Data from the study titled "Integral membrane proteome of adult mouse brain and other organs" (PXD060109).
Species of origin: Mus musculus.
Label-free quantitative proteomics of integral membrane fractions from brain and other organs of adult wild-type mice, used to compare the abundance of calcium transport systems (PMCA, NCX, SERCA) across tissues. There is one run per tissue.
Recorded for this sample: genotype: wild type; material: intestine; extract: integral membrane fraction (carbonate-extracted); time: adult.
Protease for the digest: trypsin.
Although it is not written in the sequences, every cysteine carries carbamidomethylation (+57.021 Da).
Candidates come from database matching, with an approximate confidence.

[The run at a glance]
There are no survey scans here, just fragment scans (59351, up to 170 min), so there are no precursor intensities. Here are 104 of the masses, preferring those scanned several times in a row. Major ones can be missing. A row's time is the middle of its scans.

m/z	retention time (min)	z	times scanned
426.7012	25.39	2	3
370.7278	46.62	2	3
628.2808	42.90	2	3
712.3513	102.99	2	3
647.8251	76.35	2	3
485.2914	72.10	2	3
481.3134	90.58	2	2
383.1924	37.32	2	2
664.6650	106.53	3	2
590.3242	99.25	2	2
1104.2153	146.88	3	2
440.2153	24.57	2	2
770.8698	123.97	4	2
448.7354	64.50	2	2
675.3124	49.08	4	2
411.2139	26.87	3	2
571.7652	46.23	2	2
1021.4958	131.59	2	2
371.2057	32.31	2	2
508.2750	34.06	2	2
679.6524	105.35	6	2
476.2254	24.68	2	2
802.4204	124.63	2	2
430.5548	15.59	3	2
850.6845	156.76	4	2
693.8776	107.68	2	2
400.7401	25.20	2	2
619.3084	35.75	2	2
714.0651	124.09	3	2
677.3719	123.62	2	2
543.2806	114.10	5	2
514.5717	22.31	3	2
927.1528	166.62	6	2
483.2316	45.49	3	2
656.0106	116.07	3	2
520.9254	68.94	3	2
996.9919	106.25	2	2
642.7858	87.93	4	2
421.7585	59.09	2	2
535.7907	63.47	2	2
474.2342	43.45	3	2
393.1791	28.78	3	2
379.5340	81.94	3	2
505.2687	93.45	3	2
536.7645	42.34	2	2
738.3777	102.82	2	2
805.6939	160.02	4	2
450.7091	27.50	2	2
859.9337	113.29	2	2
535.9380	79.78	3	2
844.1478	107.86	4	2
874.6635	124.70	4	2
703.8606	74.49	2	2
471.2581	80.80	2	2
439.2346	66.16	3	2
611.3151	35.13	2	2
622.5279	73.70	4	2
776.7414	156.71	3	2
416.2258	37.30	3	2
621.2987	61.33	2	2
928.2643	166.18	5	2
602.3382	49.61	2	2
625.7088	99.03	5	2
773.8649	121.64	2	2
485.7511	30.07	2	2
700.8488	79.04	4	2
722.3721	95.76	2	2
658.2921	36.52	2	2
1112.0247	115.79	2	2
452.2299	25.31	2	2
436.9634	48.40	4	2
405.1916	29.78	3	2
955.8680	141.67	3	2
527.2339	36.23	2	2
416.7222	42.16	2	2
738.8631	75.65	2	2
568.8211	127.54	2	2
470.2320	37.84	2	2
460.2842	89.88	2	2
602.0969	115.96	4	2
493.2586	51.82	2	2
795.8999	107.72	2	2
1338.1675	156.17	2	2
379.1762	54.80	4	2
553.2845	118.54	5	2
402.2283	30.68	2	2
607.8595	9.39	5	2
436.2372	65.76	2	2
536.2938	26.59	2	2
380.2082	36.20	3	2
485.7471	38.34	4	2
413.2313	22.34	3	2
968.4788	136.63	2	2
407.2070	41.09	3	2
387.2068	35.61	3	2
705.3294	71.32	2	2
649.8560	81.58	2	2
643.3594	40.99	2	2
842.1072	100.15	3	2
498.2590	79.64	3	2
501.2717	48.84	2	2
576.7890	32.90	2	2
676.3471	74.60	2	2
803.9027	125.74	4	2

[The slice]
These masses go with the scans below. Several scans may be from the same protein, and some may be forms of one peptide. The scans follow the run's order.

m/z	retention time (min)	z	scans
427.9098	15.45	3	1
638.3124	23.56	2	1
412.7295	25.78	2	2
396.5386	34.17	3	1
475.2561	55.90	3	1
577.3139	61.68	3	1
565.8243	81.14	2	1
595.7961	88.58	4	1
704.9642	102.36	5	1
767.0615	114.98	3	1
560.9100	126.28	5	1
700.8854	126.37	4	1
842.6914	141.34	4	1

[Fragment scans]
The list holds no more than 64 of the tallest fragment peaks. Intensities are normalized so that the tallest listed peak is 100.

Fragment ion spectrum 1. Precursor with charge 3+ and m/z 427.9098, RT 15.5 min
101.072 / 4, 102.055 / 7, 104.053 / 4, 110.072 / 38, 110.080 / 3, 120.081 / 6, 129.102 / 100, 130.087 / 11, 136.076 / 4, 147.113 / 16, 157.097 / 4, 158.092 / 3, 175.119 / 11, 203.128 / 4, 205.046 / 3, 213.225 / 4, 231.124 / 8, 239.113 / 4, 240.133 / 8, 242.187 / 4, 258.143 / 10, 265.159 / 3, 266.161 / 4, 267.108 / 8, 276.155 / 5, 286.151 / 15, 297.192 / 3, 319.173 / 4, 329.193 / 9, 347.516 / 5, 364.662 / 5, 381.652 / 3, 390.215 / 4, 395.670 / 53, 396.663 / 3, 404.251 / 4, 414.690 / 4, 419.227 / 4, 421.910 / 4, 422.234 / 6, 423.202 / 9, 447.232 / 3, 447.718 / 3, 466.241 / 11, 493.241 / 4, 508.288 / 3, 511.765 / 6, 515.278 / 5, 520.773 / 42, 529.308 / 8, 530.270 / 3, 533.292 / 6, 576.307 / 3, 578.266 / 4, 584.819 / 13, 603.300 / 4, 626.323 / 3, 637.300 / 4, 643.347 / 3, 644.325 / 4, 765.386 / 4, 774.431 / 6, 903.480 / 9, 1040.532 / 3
Peaks accounted for:
- 147.113: y1
- 276.155: y2
- 404.251: y3
- 533.292: y4
- 774.431: y6
- 903.480: y7
- 1040.532: y8
- 520.773: y8++
- 347.516: y8+++
- 584.819: y9++
- 390.215: y9+++
- 242.187: b2
- 508.288: b4
- 129.102: y1-H2O
- 130.087: y1-NH3
- 258.143: y2-H2O
- 515.278: y4-H2O
- 643.347: y5-H2O
- 644.325: y5-NH3
- 511.765: y8-H2O++
- 576.307: y9-NH3++
- 421.910: precursor-H2O+++
- 422.234: precursor-NH3+++
- 101.072: Imm-Q
- 102.055: Imm-E
- 110.072: Imm-H
Possible peptides:
  IKHELQEKEK (99%)

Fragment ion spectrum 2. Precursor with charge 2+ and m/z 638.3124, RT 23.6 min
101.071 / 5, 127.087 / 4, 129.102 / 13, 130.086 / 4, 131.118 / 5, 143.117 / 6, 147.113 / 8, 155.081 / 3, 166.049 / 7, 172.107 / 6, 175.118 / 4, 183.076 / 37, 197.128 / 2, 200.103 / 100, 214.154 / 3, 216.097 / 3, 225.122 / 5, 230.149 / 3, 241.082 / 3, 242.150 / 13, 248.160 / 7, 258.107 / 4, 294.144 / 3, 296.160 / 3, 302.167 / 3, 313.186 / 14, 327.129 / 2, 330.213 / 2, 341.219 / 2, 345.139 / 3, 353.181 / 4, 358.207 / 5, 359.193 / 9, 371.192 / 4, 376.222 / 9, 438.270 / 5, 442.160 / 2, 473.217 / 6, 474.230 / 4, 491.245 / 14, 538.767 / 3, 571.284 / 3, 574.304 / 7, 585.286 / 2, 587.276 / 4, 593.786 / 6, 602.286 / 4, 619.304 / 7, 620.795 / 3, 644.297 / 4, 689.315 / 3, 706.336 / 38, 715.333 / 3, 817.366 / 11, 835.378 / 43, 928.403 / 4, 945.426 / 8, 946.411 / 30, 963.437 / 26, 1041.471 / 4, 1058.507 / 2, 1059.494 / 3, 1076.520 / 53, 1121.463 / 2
Peaks accounted for:
- 147.113: y1
- 248.160: y2
- 376.222: y3
- 491.245: y4
- 619.304: y5
- 706.336: y6
- 835.378: y7
- 963.437: y8
- 1076.520: y9
- 538.767: y9++
- 200.103: b2
- 313.186: b3
- 129.102: y1-H2O
- 130.086: y1-NH3
- 230.149: y2-H2O
- 358.207: y3-H2O
- 359.193: y3-NH3
- 689.315: y6-NH3
- 817.366: y7-H2O
- 945.426: y8-H2O
- 946.411: y8-NH3
- 473.217: y8-H2O++
- 1058.507: y9-H2O
- 1059.494: y9-NH3
- 593.786: y10-H2O++
- 183.076: b2-NH3
- 296.160: b3-NH3
- 172.107: a2
- 214.154: internal QL-CO
- 216.097: internal SQ
- 242.150: internal QL
- 258.107: internal QE
- 327.129: internal QES-H2O
- 345.139: internal QES
- 353.181: internal LQE-H2O
- 371.192: internal LQE
- 101.071: Imm-Q
Possible peptides:
  AQLQESQDQTK (99%)

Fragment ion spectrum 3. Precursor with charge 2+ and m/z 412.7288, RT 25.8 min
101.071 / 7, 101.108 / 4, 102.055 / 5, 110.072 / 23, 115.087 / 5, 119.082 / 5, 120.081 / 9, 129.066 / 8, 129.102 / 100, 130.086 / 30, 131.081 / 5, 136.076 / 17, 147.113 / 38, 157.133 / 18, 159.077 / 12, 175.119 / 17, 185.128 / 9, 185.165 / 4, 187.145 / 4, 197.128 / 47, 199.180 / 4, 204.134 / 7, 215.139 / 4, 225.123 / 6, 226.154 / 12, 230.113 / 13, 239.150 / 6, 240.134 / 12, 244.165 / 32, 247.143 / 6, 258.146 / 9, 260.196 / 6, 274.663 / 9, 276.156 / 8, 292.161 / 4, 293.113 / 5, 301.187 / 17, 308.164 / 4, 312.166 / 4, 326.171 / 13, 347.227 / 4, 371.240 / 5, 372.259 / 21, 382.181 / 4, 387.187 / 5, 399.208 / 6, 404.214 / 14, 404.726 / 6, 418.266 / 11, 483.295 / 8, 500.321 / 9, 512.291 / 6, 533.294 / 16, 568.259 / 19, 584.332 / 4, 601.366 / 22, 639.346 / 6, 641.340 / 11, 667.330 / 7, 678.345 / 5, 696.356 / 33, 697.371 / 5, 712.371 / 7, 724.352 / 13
Peaks accounted for:
- 147.113: y1
- 260.196: y2
- 347.227: y3
- 418.266: y4
- 533.294: y5
- 696.356: y6
- 678.345: b6
- 129.102: y1-H2O
- 130.086: y1-NH3
- 258.146: y5-H2O++
- 101.108: a1
- 404.214: precursor-NH3++
- 387.187: internal DASL
- 136.076: Imm-Y
Possible peptides:
  KYDASLK (99%)

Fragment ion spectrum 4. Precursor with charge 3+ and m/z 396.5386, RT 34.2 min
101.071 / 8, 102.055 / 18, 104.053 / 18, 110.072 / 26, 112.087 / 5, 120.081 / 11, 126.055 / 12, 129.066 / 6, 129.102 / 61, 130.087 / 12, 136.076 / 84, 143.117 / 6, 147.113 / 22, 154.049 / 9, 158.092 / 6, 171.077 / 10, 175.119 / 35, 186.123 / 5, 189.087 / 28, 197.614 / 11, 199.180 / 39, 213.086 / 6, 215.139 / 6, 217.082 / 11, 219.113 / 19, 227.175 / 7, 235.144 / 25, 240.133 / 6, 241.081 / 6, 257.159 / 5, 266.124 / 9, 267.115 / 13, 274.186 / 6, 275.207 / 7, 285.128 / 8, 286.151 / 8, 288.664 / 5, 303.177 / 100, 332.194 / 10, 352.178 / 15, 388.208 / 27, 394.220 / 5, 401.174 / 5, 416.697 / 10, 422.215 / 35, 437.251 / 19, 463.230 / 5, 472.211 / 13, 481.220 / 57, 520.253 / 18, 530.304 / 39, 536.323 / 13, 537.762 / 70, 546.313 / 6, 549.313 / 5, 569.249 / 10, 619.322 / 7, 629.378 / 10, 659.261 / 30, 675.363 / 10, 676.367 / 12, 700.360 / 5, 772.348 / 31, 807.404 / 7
Peaks accounted for:
- 175.119: y1
- 303.177: y2
- 352.178: y5++
- 416.697: y6++
- 481.220: y7++
- 537.762: y8++
- 227.175: b2
- 158.092: y1-NH3
- 286.151: y2-NH3
- 401.174: y3-NH3
- 472.211: y7-H2O++
- 199.180: a2
- 101.071: Imm-Q
- 102.055: Imm-E
- 112.087: Imm-R-NH3
Possible peptides:
  LLEEERDQR (99%)

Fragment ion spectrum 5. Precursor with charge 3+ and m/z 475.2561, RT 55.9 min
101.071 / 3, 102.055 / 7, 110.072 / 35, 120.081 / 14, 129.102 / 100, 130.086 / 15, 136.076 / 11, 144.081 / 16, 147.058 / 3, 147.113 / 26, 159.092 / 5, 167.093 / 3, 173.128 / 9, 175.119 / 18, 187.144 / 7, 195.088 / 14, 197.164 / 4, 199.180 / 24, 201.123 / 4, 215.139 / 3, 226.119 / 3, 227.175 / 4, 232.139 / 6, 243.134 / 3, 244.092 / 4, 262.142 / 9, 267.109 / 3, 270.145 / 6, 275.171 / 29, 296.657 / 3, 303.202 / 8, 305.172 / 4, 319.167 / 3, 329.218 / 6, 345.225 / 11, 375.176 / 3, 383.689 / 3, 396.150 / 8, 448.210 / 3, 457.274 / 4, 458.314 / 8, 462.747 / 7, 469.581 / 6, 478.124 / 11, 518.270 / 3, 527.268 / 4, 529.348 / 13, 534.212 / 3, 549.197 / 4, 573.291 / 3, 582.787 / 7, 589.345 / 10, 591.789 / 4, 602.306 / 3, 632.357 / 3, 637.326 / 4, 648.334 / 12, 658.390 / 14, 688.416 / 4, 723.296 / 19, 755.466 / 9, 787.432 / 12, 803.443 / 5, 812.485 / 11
Peaks accounted for:
- 175.119: y1
- 232.139: y2
- 345.225: y3
- 458.314: y4
- 529.348: y5
- 658.390: y6
- 787.432: y7
- 462.747: y8++
- 527.268: y9++
- 591.789: y10++
- 648.334: y11++
- 637.326: b5
- 319.167: b5++
- 383.689: b6++
- 448.210: b7++
- 518.270: y9-H2O++
- 582.787: y10-H2O++
- 375.176: b6-NH3++
- 469.581: precursor-NH3+++
- 396.150: internal EEH
- 102.055: Imm-E
- 110.072: Imm-H
Possible peptides:
  KLEEHEEALLGR (99%)

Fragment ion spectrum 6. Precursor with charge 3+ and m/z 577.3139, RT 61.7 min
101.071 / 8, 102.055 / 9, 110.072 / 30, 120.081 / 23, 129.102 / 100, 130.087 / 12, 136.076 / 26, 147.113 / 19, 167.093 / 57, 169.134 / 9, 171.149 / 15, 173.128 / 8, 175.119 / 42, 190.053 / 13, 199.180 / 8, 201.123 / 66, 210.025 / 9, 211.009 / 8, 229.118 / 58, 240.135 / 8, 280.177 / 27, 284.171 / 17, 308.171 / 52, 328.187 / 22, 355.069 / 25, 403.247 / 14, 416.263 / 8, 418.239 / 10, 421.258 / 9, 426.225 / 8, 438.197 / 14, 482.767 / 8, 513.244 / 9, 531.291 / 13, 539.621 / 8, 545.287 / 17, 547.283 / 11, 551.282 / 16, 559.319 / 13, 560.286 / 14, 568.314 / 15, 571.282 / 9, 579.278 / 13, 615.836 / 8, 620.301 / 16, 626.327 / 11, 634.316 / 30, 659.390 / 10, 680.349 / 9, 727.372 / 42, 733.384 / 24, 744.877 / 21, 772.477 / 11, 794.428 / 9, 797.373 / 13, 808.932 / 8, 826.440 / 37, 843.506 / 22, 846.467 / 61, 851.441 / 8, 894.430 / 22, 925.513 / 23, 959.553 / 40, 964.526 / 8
Peaks accounted for:
- 175.119: y1
- 416.263: y3
- 531.291: y4
- 659.390: y5
- 772.477: y6
- 843.506: y7
- 615.836: y10++
- 680.349: y11++
- 744.877: y12++
- 808.932: y13++
- 539.621: y13+++
- 101.071: Imm-Q
- 102.055: Imm-E
Possible peptides:
  LKEENCIALKDQLR (90%)

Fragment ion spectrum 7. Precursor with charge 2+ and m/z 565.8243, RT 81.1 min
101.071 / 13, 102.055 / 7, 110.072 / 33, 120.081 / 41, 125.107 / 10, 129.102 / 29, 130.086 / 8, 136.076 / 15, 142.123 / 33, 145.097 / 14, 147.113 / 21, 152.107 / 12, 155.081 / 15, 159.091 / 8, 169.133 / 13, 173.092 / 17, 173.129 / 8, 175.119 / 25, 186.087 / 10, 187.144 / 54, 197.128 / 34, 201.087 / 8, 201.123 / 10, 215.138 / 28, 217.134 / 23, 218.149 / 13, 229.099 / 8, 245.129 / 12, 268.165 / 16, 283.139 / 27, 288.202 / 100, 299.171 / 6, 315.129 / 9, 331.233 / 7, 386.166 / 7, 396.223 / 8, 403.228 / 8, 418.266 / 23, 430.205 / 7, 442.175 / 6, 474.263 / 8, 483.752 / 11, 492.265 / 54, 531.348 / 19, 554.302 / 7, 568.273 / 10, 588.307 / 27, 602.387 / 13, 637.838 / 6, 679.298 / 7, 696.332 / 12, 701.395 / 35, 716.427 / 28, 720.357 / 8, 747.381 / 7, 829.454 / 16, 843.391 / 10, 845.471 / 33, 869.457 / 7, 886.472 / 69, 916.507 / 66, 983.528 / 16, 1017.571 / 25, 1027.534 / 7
Peaks accounted for:
- 147.113: y1
- 218.149: y2
- 331.233: y3
- 418.266: y4
- 531.348: y5
- 602.387: y6
- 716.427: y7
- 845.471: y8
- 916.507: y9
- 215.138: b2
- 129.102: y1-H2O
- 130.086: y1-NH3
- 201.123: y2-NH3
- 197.128: b2-H2O
- 268.165: b3-H2O
- 187.144: a2
- 299.171: internal NAL
- 315.129: internal AEN
- 386.166: internal AENA
- 102.055: Imm-E
Possible peptides:
  LTAENALSLAK (99%)

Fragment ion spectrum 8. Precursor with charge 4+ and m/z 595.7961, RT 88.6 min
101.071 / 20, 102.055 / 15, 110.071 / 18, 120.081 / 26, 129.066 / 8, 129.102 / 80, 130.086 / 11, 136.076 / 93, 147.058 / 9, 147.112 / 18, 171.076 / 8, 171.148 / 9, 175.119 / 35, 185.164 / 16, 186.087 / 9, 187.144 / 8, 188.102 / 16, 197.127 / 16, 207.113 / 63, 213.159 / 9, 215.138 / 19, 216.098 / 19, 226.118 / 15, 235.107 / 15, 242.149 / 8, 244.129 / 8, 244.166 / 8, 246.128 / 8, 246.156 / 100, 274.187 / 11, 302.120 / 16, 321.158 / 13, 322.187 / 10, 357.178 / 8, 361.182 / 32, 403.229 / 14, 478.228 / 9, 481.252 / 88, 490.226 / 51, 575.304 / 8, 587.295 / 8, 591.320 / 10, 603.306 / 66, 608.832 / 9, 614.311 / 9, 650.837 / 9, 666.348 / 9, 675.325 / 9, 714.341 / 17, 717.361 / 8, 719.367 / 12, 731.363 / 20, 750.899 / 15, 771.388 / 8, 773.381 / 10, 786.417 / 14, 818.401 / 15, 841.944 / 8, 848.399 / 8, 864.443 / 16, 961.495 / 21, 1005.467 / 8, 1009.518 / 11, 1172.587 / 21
Peaks accounted for:
- 175.119: y1
- 246.156: y2
- 361.182: y3
- 490.226: y4
- 603.306: y5
- 731.363: y6
- 818.401: y7
- 235.107: b2
- 478.228: b4
- 591.320: b5
- 719.367: b6
- 848.399: b7
- 714.341: y6-NH3
- 357.178: y6-H2O++
- 773.381: b13-NH3++
- 207.113: a2
- 187.144: internal LT-CO
- 188.102: internal SQ-CO
- 197.127: internal LT-H2O
- 215.138: internal LT
- 216.098: internal SQ
- 242.149: internal LQ
- 244.129: internal DK
- 101.071: Imm-Q
- 102.055: Imm-E
- 136.076: Imm-Y
Possible peptides:
  AYDKLQEENKELTSQLEDAR (99%)

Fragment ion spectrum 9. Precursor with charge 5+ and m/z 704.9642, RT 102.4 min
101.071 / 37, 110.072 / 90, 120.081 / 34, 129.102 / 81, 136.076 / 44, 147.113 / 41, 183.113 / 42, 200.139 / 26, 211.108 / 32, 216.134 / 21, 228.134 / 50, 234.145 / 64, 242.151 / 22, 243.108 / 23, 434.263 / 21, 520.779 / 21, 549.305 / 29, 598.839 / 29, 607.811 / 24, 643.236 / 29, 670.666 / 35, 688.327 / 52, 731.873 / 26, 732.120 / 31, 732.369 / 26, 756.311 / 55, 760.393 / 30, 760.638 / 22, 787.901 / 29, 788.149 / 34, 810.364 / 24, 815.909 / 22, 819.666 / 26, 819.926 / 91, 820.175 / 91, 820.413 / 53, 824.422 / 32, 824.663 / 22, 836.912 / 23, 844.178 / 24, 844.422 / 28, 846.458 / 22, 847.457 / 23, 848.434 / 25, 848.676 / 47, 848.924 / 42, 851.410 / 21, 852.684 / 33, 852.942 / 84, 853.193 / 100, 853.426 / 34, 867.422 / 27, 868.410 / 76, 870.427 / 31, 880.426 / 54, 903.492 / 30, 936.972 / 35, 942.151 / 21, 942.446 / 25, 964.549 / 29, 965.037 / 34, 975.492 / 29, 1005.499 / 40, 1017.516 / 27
Peaks accounted for:
- 147.113: y1
- 234.145: y2
- 434.263: y4
- 903.492: y8
- 520.779: y9++
- 607.811: y11++
- 836.912: y15++
- 880.426: y16++
- 936.972: y17++
- 1005.499: y18++
- 670.666: y18+++
- 975.492: y26+++
- 228.134: b2
- 129.102: y1-H2O
- 216.134: y2-H2O
- 211.108: b2-NH3
- 200.139: a2
- 101.071: Imm-Q
- 110.072: Imm-H
Possible peptides:
  LNQQLTSKDEQLLHLSSELESSHNQVQSISK (90%)

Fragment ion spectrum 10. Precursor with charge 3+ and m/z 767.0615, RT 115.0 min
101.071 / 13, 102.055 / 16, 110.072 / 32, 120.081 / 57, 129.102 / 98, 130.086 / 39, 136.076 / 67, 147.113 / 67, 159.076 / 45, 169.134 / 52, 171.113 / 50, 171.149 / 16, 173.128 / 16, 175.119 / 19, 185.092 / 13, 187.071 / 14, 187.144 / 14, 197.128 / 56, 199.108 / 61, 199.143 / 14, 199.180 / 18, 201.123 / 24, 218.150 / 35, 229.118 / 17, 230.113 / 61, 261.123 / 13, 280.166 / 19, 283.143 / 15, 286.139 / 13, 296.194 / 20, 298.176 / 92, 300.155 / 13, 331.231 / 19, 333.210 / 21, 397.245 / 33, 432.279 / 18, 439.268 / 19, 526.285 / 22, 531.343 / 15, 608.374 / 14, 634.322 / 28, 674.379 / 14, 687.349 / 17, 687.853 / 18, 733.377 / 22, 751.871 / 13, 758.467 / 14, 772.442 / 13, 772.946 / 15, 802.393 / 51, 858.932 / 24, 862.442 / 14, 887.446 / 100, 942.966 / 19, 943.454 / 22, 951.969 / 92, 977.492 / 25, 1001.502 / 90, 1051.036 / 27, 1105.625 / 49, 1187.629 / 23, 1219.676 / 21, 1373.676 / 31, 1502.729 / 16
Peaks accounted for:
- 147.113: y1
- 218.150: y2
- 331.231: y3
- 1187.629: y10
- 687.349: y12++
- 1502.729: y13
- 751.871: y13++
- 802.393: y14++
- 858.932: y15++
- 887.446: y16++
- 951.969: y17++
- 1001.502: y18++
- 1051.036: y19++
- 733.377: y20+++
- 199.108: b2
- 298.176: b3
- 397.245: b4
- 526.285: b5
- 129.102: y1-H2O
- 130.086: y1-NH3
- 201.123: y2-NH3
- 942.966: y17-H2O++
- 943.454: y17-NH3++
- 280.166: b3-H2O
- 171.113: a2
- 159.076: internal EG-CO
- 169.134: internal PV-CO
- 171.149: internal VV-CO
- 187.071: internal EG
- 197.128: internal PV
- 199.143: internal VV
- 229.118: internal VE
- 286.139: internal VEG
- 296.194: internal PVV
- 300.155: internal EGL
- 102.055: Imm-E
- 687.853: y12++ isotope
Possible peptides:
  TPVVEGLTEGEEEELRAELAK (99%)

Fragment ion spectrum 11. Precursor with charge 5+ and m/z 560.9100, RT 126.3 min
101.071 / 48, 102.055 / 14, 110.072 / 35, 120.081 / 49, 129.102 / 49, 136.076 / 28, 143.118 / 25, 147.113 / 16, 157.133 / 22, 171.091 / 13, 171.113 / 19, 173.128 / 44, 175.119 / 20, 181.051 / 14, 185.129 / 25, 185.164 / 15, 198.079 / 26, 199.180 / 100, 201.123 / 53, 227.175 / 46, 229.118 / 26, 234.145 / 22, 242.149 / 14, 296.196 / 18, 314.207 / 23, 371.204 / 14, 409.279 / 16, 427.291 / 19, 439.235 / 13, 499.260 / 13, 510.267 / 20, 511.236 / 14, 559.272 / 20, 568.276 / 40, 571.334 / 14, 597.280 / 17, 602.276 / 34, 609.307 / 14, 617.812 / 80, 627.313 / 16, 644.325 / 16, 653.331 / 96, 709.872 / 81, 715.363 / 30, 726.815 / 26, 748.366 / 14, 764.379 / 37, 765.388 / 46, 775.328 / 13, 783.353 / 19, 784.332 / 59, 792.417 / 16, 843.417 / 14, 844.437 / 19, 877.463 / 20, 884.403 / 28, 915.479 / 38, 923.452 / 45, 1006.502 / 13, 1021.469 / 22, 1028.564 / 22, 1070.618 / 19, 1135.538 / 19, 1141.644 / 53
Peaks accounted for:
- 147.113: y1
- 234.145: y2
- 371.204: y3
- 499.260: y4
- 627.313: y5
- 764.379: y6
- 877.463: y7
- 439.235: y7++
- 1006.502: y8
- 1135.538: y9
- 568.276: y9++
- 617.812: y10++
- 653.331: y11++
- 709.872: y12++
- 227.175: b2
- 314.207: b3
- 427.291: b4
- 1070.618: b10
- 1141.644: b11
- 571.334: b11++
- 129.102: y1-H2O
- 609.307: y5-H2O
- 559.272: y9-H2O++
- 644.325: y11-H2O++
- 765.388: y13-NH3++
- 296.196: b3-H2O
- 409.279: b4-H2O
- 199.180: a2
- 143.118: internal AV-CO
- 157.133: internal AI-CO
- 171.113: internal AV
- 173.128: internal IS-CO
- 185.129: internal AI
- 201.123: internal IS
- 229.118: internal VE
- 242.149: internal IQ
- 101.071: Imm-Q
- 102.055: Imm-E
- 110.072: Imm-H
Possible peptides:
  IISLLSGKEEAIQLAVEELHQQHSK (99%)

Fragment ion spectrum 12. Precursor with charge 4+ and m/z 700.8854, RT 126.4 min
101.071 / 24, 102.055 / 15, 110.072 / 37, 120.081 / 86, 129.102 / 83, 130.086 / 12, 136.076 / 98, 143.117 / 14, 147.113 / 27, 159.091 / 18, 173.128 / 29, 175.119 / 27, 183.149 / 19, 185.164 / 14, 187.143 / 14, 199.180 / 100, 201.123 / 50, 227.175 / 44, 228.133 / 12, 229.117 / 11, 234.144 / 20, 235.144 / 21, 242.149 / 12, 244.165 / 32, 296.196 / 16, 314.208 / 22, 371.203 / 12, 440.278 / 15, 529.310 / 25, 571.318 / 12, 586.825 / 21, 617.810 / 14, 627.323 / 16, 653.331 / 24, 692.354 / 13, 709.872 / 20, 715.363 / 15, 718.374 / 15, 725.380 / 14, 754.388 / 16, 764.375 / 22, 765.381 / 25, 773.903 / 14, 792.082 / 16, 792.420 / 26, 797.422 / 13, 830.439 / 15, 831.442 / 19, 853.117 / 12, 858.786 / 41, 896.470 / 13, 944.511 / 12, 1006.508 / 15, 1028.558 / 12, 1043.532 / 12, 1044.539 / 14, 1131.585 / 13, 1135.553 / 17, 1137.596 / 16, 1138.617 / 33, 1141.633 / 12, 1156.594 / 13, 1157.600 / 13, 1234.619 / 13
The same neutral mass as scan 11, at another charge and at about the same time. The peaks in common include that scan's y3, y5, y6, y8, y9, y10++, y11++ and y12++.
Peaks accounted for:
- 147.113: y1
- 234.144: y2
- 371.203: y3
- 627.323: y5
- 764.375: y6
- 1006.508: y8
- 1135.553: y9
- 1234.619: y10
- 617.810: y10++
- 653.331: y11++
- 709.872: y12++
- 773.903: y13++
- 830.439: y14++
- 725.380: y19+++
- 754.388: y20+++
- 792.082: y21+++
- 858.786: y23+++
- 896.470: y24+++
- 227.175: b2
- 314.208: b3
- 1141.633: b11
- 571.318: b11++
- 129.102: y1-H2O
- 130.086: y1-NH3
- 765.381: y13-NH3++
- 296.196: b3-H2O
- 199.180: a2
- 173.128: internal IS-CO
- 201.123: internal IS
- 229.117: internal VE
- 242.149: internal IQ
- 101.071: Imm-Q
- 102.055: Imm-E
- 110.072: Imm-H
- 792.420: y21+++ isotope
Possible peptides:
  IISLLSGKEEAIQLAVEELHQQHSK (99%)

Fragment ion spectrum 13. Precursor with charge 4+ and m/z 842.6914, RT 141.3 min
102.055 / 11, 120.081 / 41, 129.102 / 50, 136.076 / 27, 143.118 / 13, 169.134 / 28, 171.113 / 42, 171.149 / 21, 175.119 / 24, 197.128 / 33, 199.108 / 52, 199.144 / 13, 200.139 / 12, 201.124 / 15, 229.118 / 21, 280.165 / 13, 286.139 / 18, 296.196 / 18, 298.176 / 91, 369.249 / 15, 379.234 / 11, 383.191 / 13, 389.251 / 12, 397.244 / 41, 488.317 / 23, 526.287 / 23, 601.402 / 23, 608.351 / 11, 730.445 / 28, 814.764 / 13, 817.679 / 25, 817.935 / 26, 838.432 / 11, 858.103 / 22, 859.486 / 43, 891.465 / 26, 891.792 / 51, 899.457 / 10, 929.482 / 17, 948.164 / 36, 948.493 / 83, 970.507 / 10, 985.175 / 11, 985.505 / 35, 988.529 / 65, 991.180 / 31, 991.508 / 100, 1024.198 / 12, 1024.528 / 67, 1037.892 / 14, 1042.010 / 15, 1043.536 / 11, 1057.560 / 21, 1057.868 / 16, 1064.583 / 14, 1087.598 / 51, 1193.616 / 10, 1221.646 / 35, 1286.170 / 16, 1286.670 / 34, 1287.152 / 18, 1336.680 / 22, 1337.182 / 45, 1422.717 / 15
Compared with scan 10, the neutral mass is about 1068.57 Da heavier. The peaks in common include scan 10's b2, b3, b4 and b5. Moved by the same mass, divided by the ion's charge: that scan's y12++ to 1221.646 (y21++ here), y13++ to 1286.170 (y22++ here), y14++ to 1336.680 (y23++ here).
Peaks accounted for:
- 175.119: y1
- 389.251: y3
- 488.317: y4
- 601.402: y5
- 730.445: y6
- 859.486: y7
- 988.529: y8
- 1087.598: y9
- 608.351: y10++
- 1221.646: y21++
- 814.764: y21+++
- 1286.170: y22++
- 1336.680: y23++
- 891.465: y23+++
- 948.164: y25+++
- 991.180: y26+++
- 1024.198: y27+++
- 199.108: b2
- 298.176: b3
- 397.244: b4
- 526.287: b5
- 280.165: b3-H2O
- 379.234: b4-H2O
- 171.113: a2
- 369.249: a4
- 838.432: precursor-NH3++++
- 169.134: internal PV-CO
- 171.149: internal VV-CO
- 197.128: internal PV
- 199.144: internal VV
- 200.139: internal AK
- 201.124: internal VT
- 229.118: internal VE
- 286.139: internal VEG
- 296.196: internal PVV
- 102.055: Imm-E
- 891.792: y23+++ isotope
- 948.493: y25+++ isotope
- 991.508: y26+++ isotope
- 1286.670: y22++ isotope
- 1337.182: y23++ isotope
Possible peptides:
  TPVVEGLTEGEEEELRAELAKVEEEIVTLR (99%)

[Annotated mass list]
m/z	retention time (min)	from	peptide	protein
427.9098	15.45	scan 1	IKHELQEKEK	Golgb1
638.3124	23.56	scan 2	AQLQESQDQTK	Golgb1
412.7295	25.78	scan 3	KYDASLK	Golgb1
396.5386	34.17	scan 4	LLEEERDQR	Golgb1
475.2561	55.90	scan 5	KLEEHEEALLGR	Golgb1
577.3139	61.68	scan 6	LKEENCIALKDQLR	Golgb1
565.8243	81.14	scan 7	LTAENALSLAK	Golgb1
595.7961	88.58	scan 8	AYDKLQEENKELTSQLEDAR	Golgb1
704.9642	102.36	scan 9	LNQQLTSKDEQLLHLSSELESSHNQVQSISK	Golgb1
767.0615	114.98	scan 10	TPVVEGLTEGEEEELRAELAK	Tpd52l2
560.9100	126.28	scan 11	IISLLSGKEEAIQLAVEELHQQHSK	Golgb1
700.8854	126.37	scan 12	IISLLSGKEEAIQLAVEELHQQHSK	Golgb1
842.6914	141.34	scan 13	TPVVEGLTEGEEEELRAELAKVEEEIVTLR	Tpd52l2

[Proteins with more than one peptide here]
- Scans 1, 2, 3, 4, 5, 6, 7, 8, 9, 11 and 12: 10 peptides of Golgb1 protein (Golgb1, B2RWW2). These scans cover residues 151-160, 268-279, 2216-2229, 2266-2285, 2372-2396, 2741-2747, 2785-2815, 2899-2909 and 3135-3154 of its 3238 residues.
- Scans 10 and 13: 2 peptides of Tumor protein D54 (Tpd52l2, Q9CYZ2). These scans cover residues 35-64 of its 220 residues.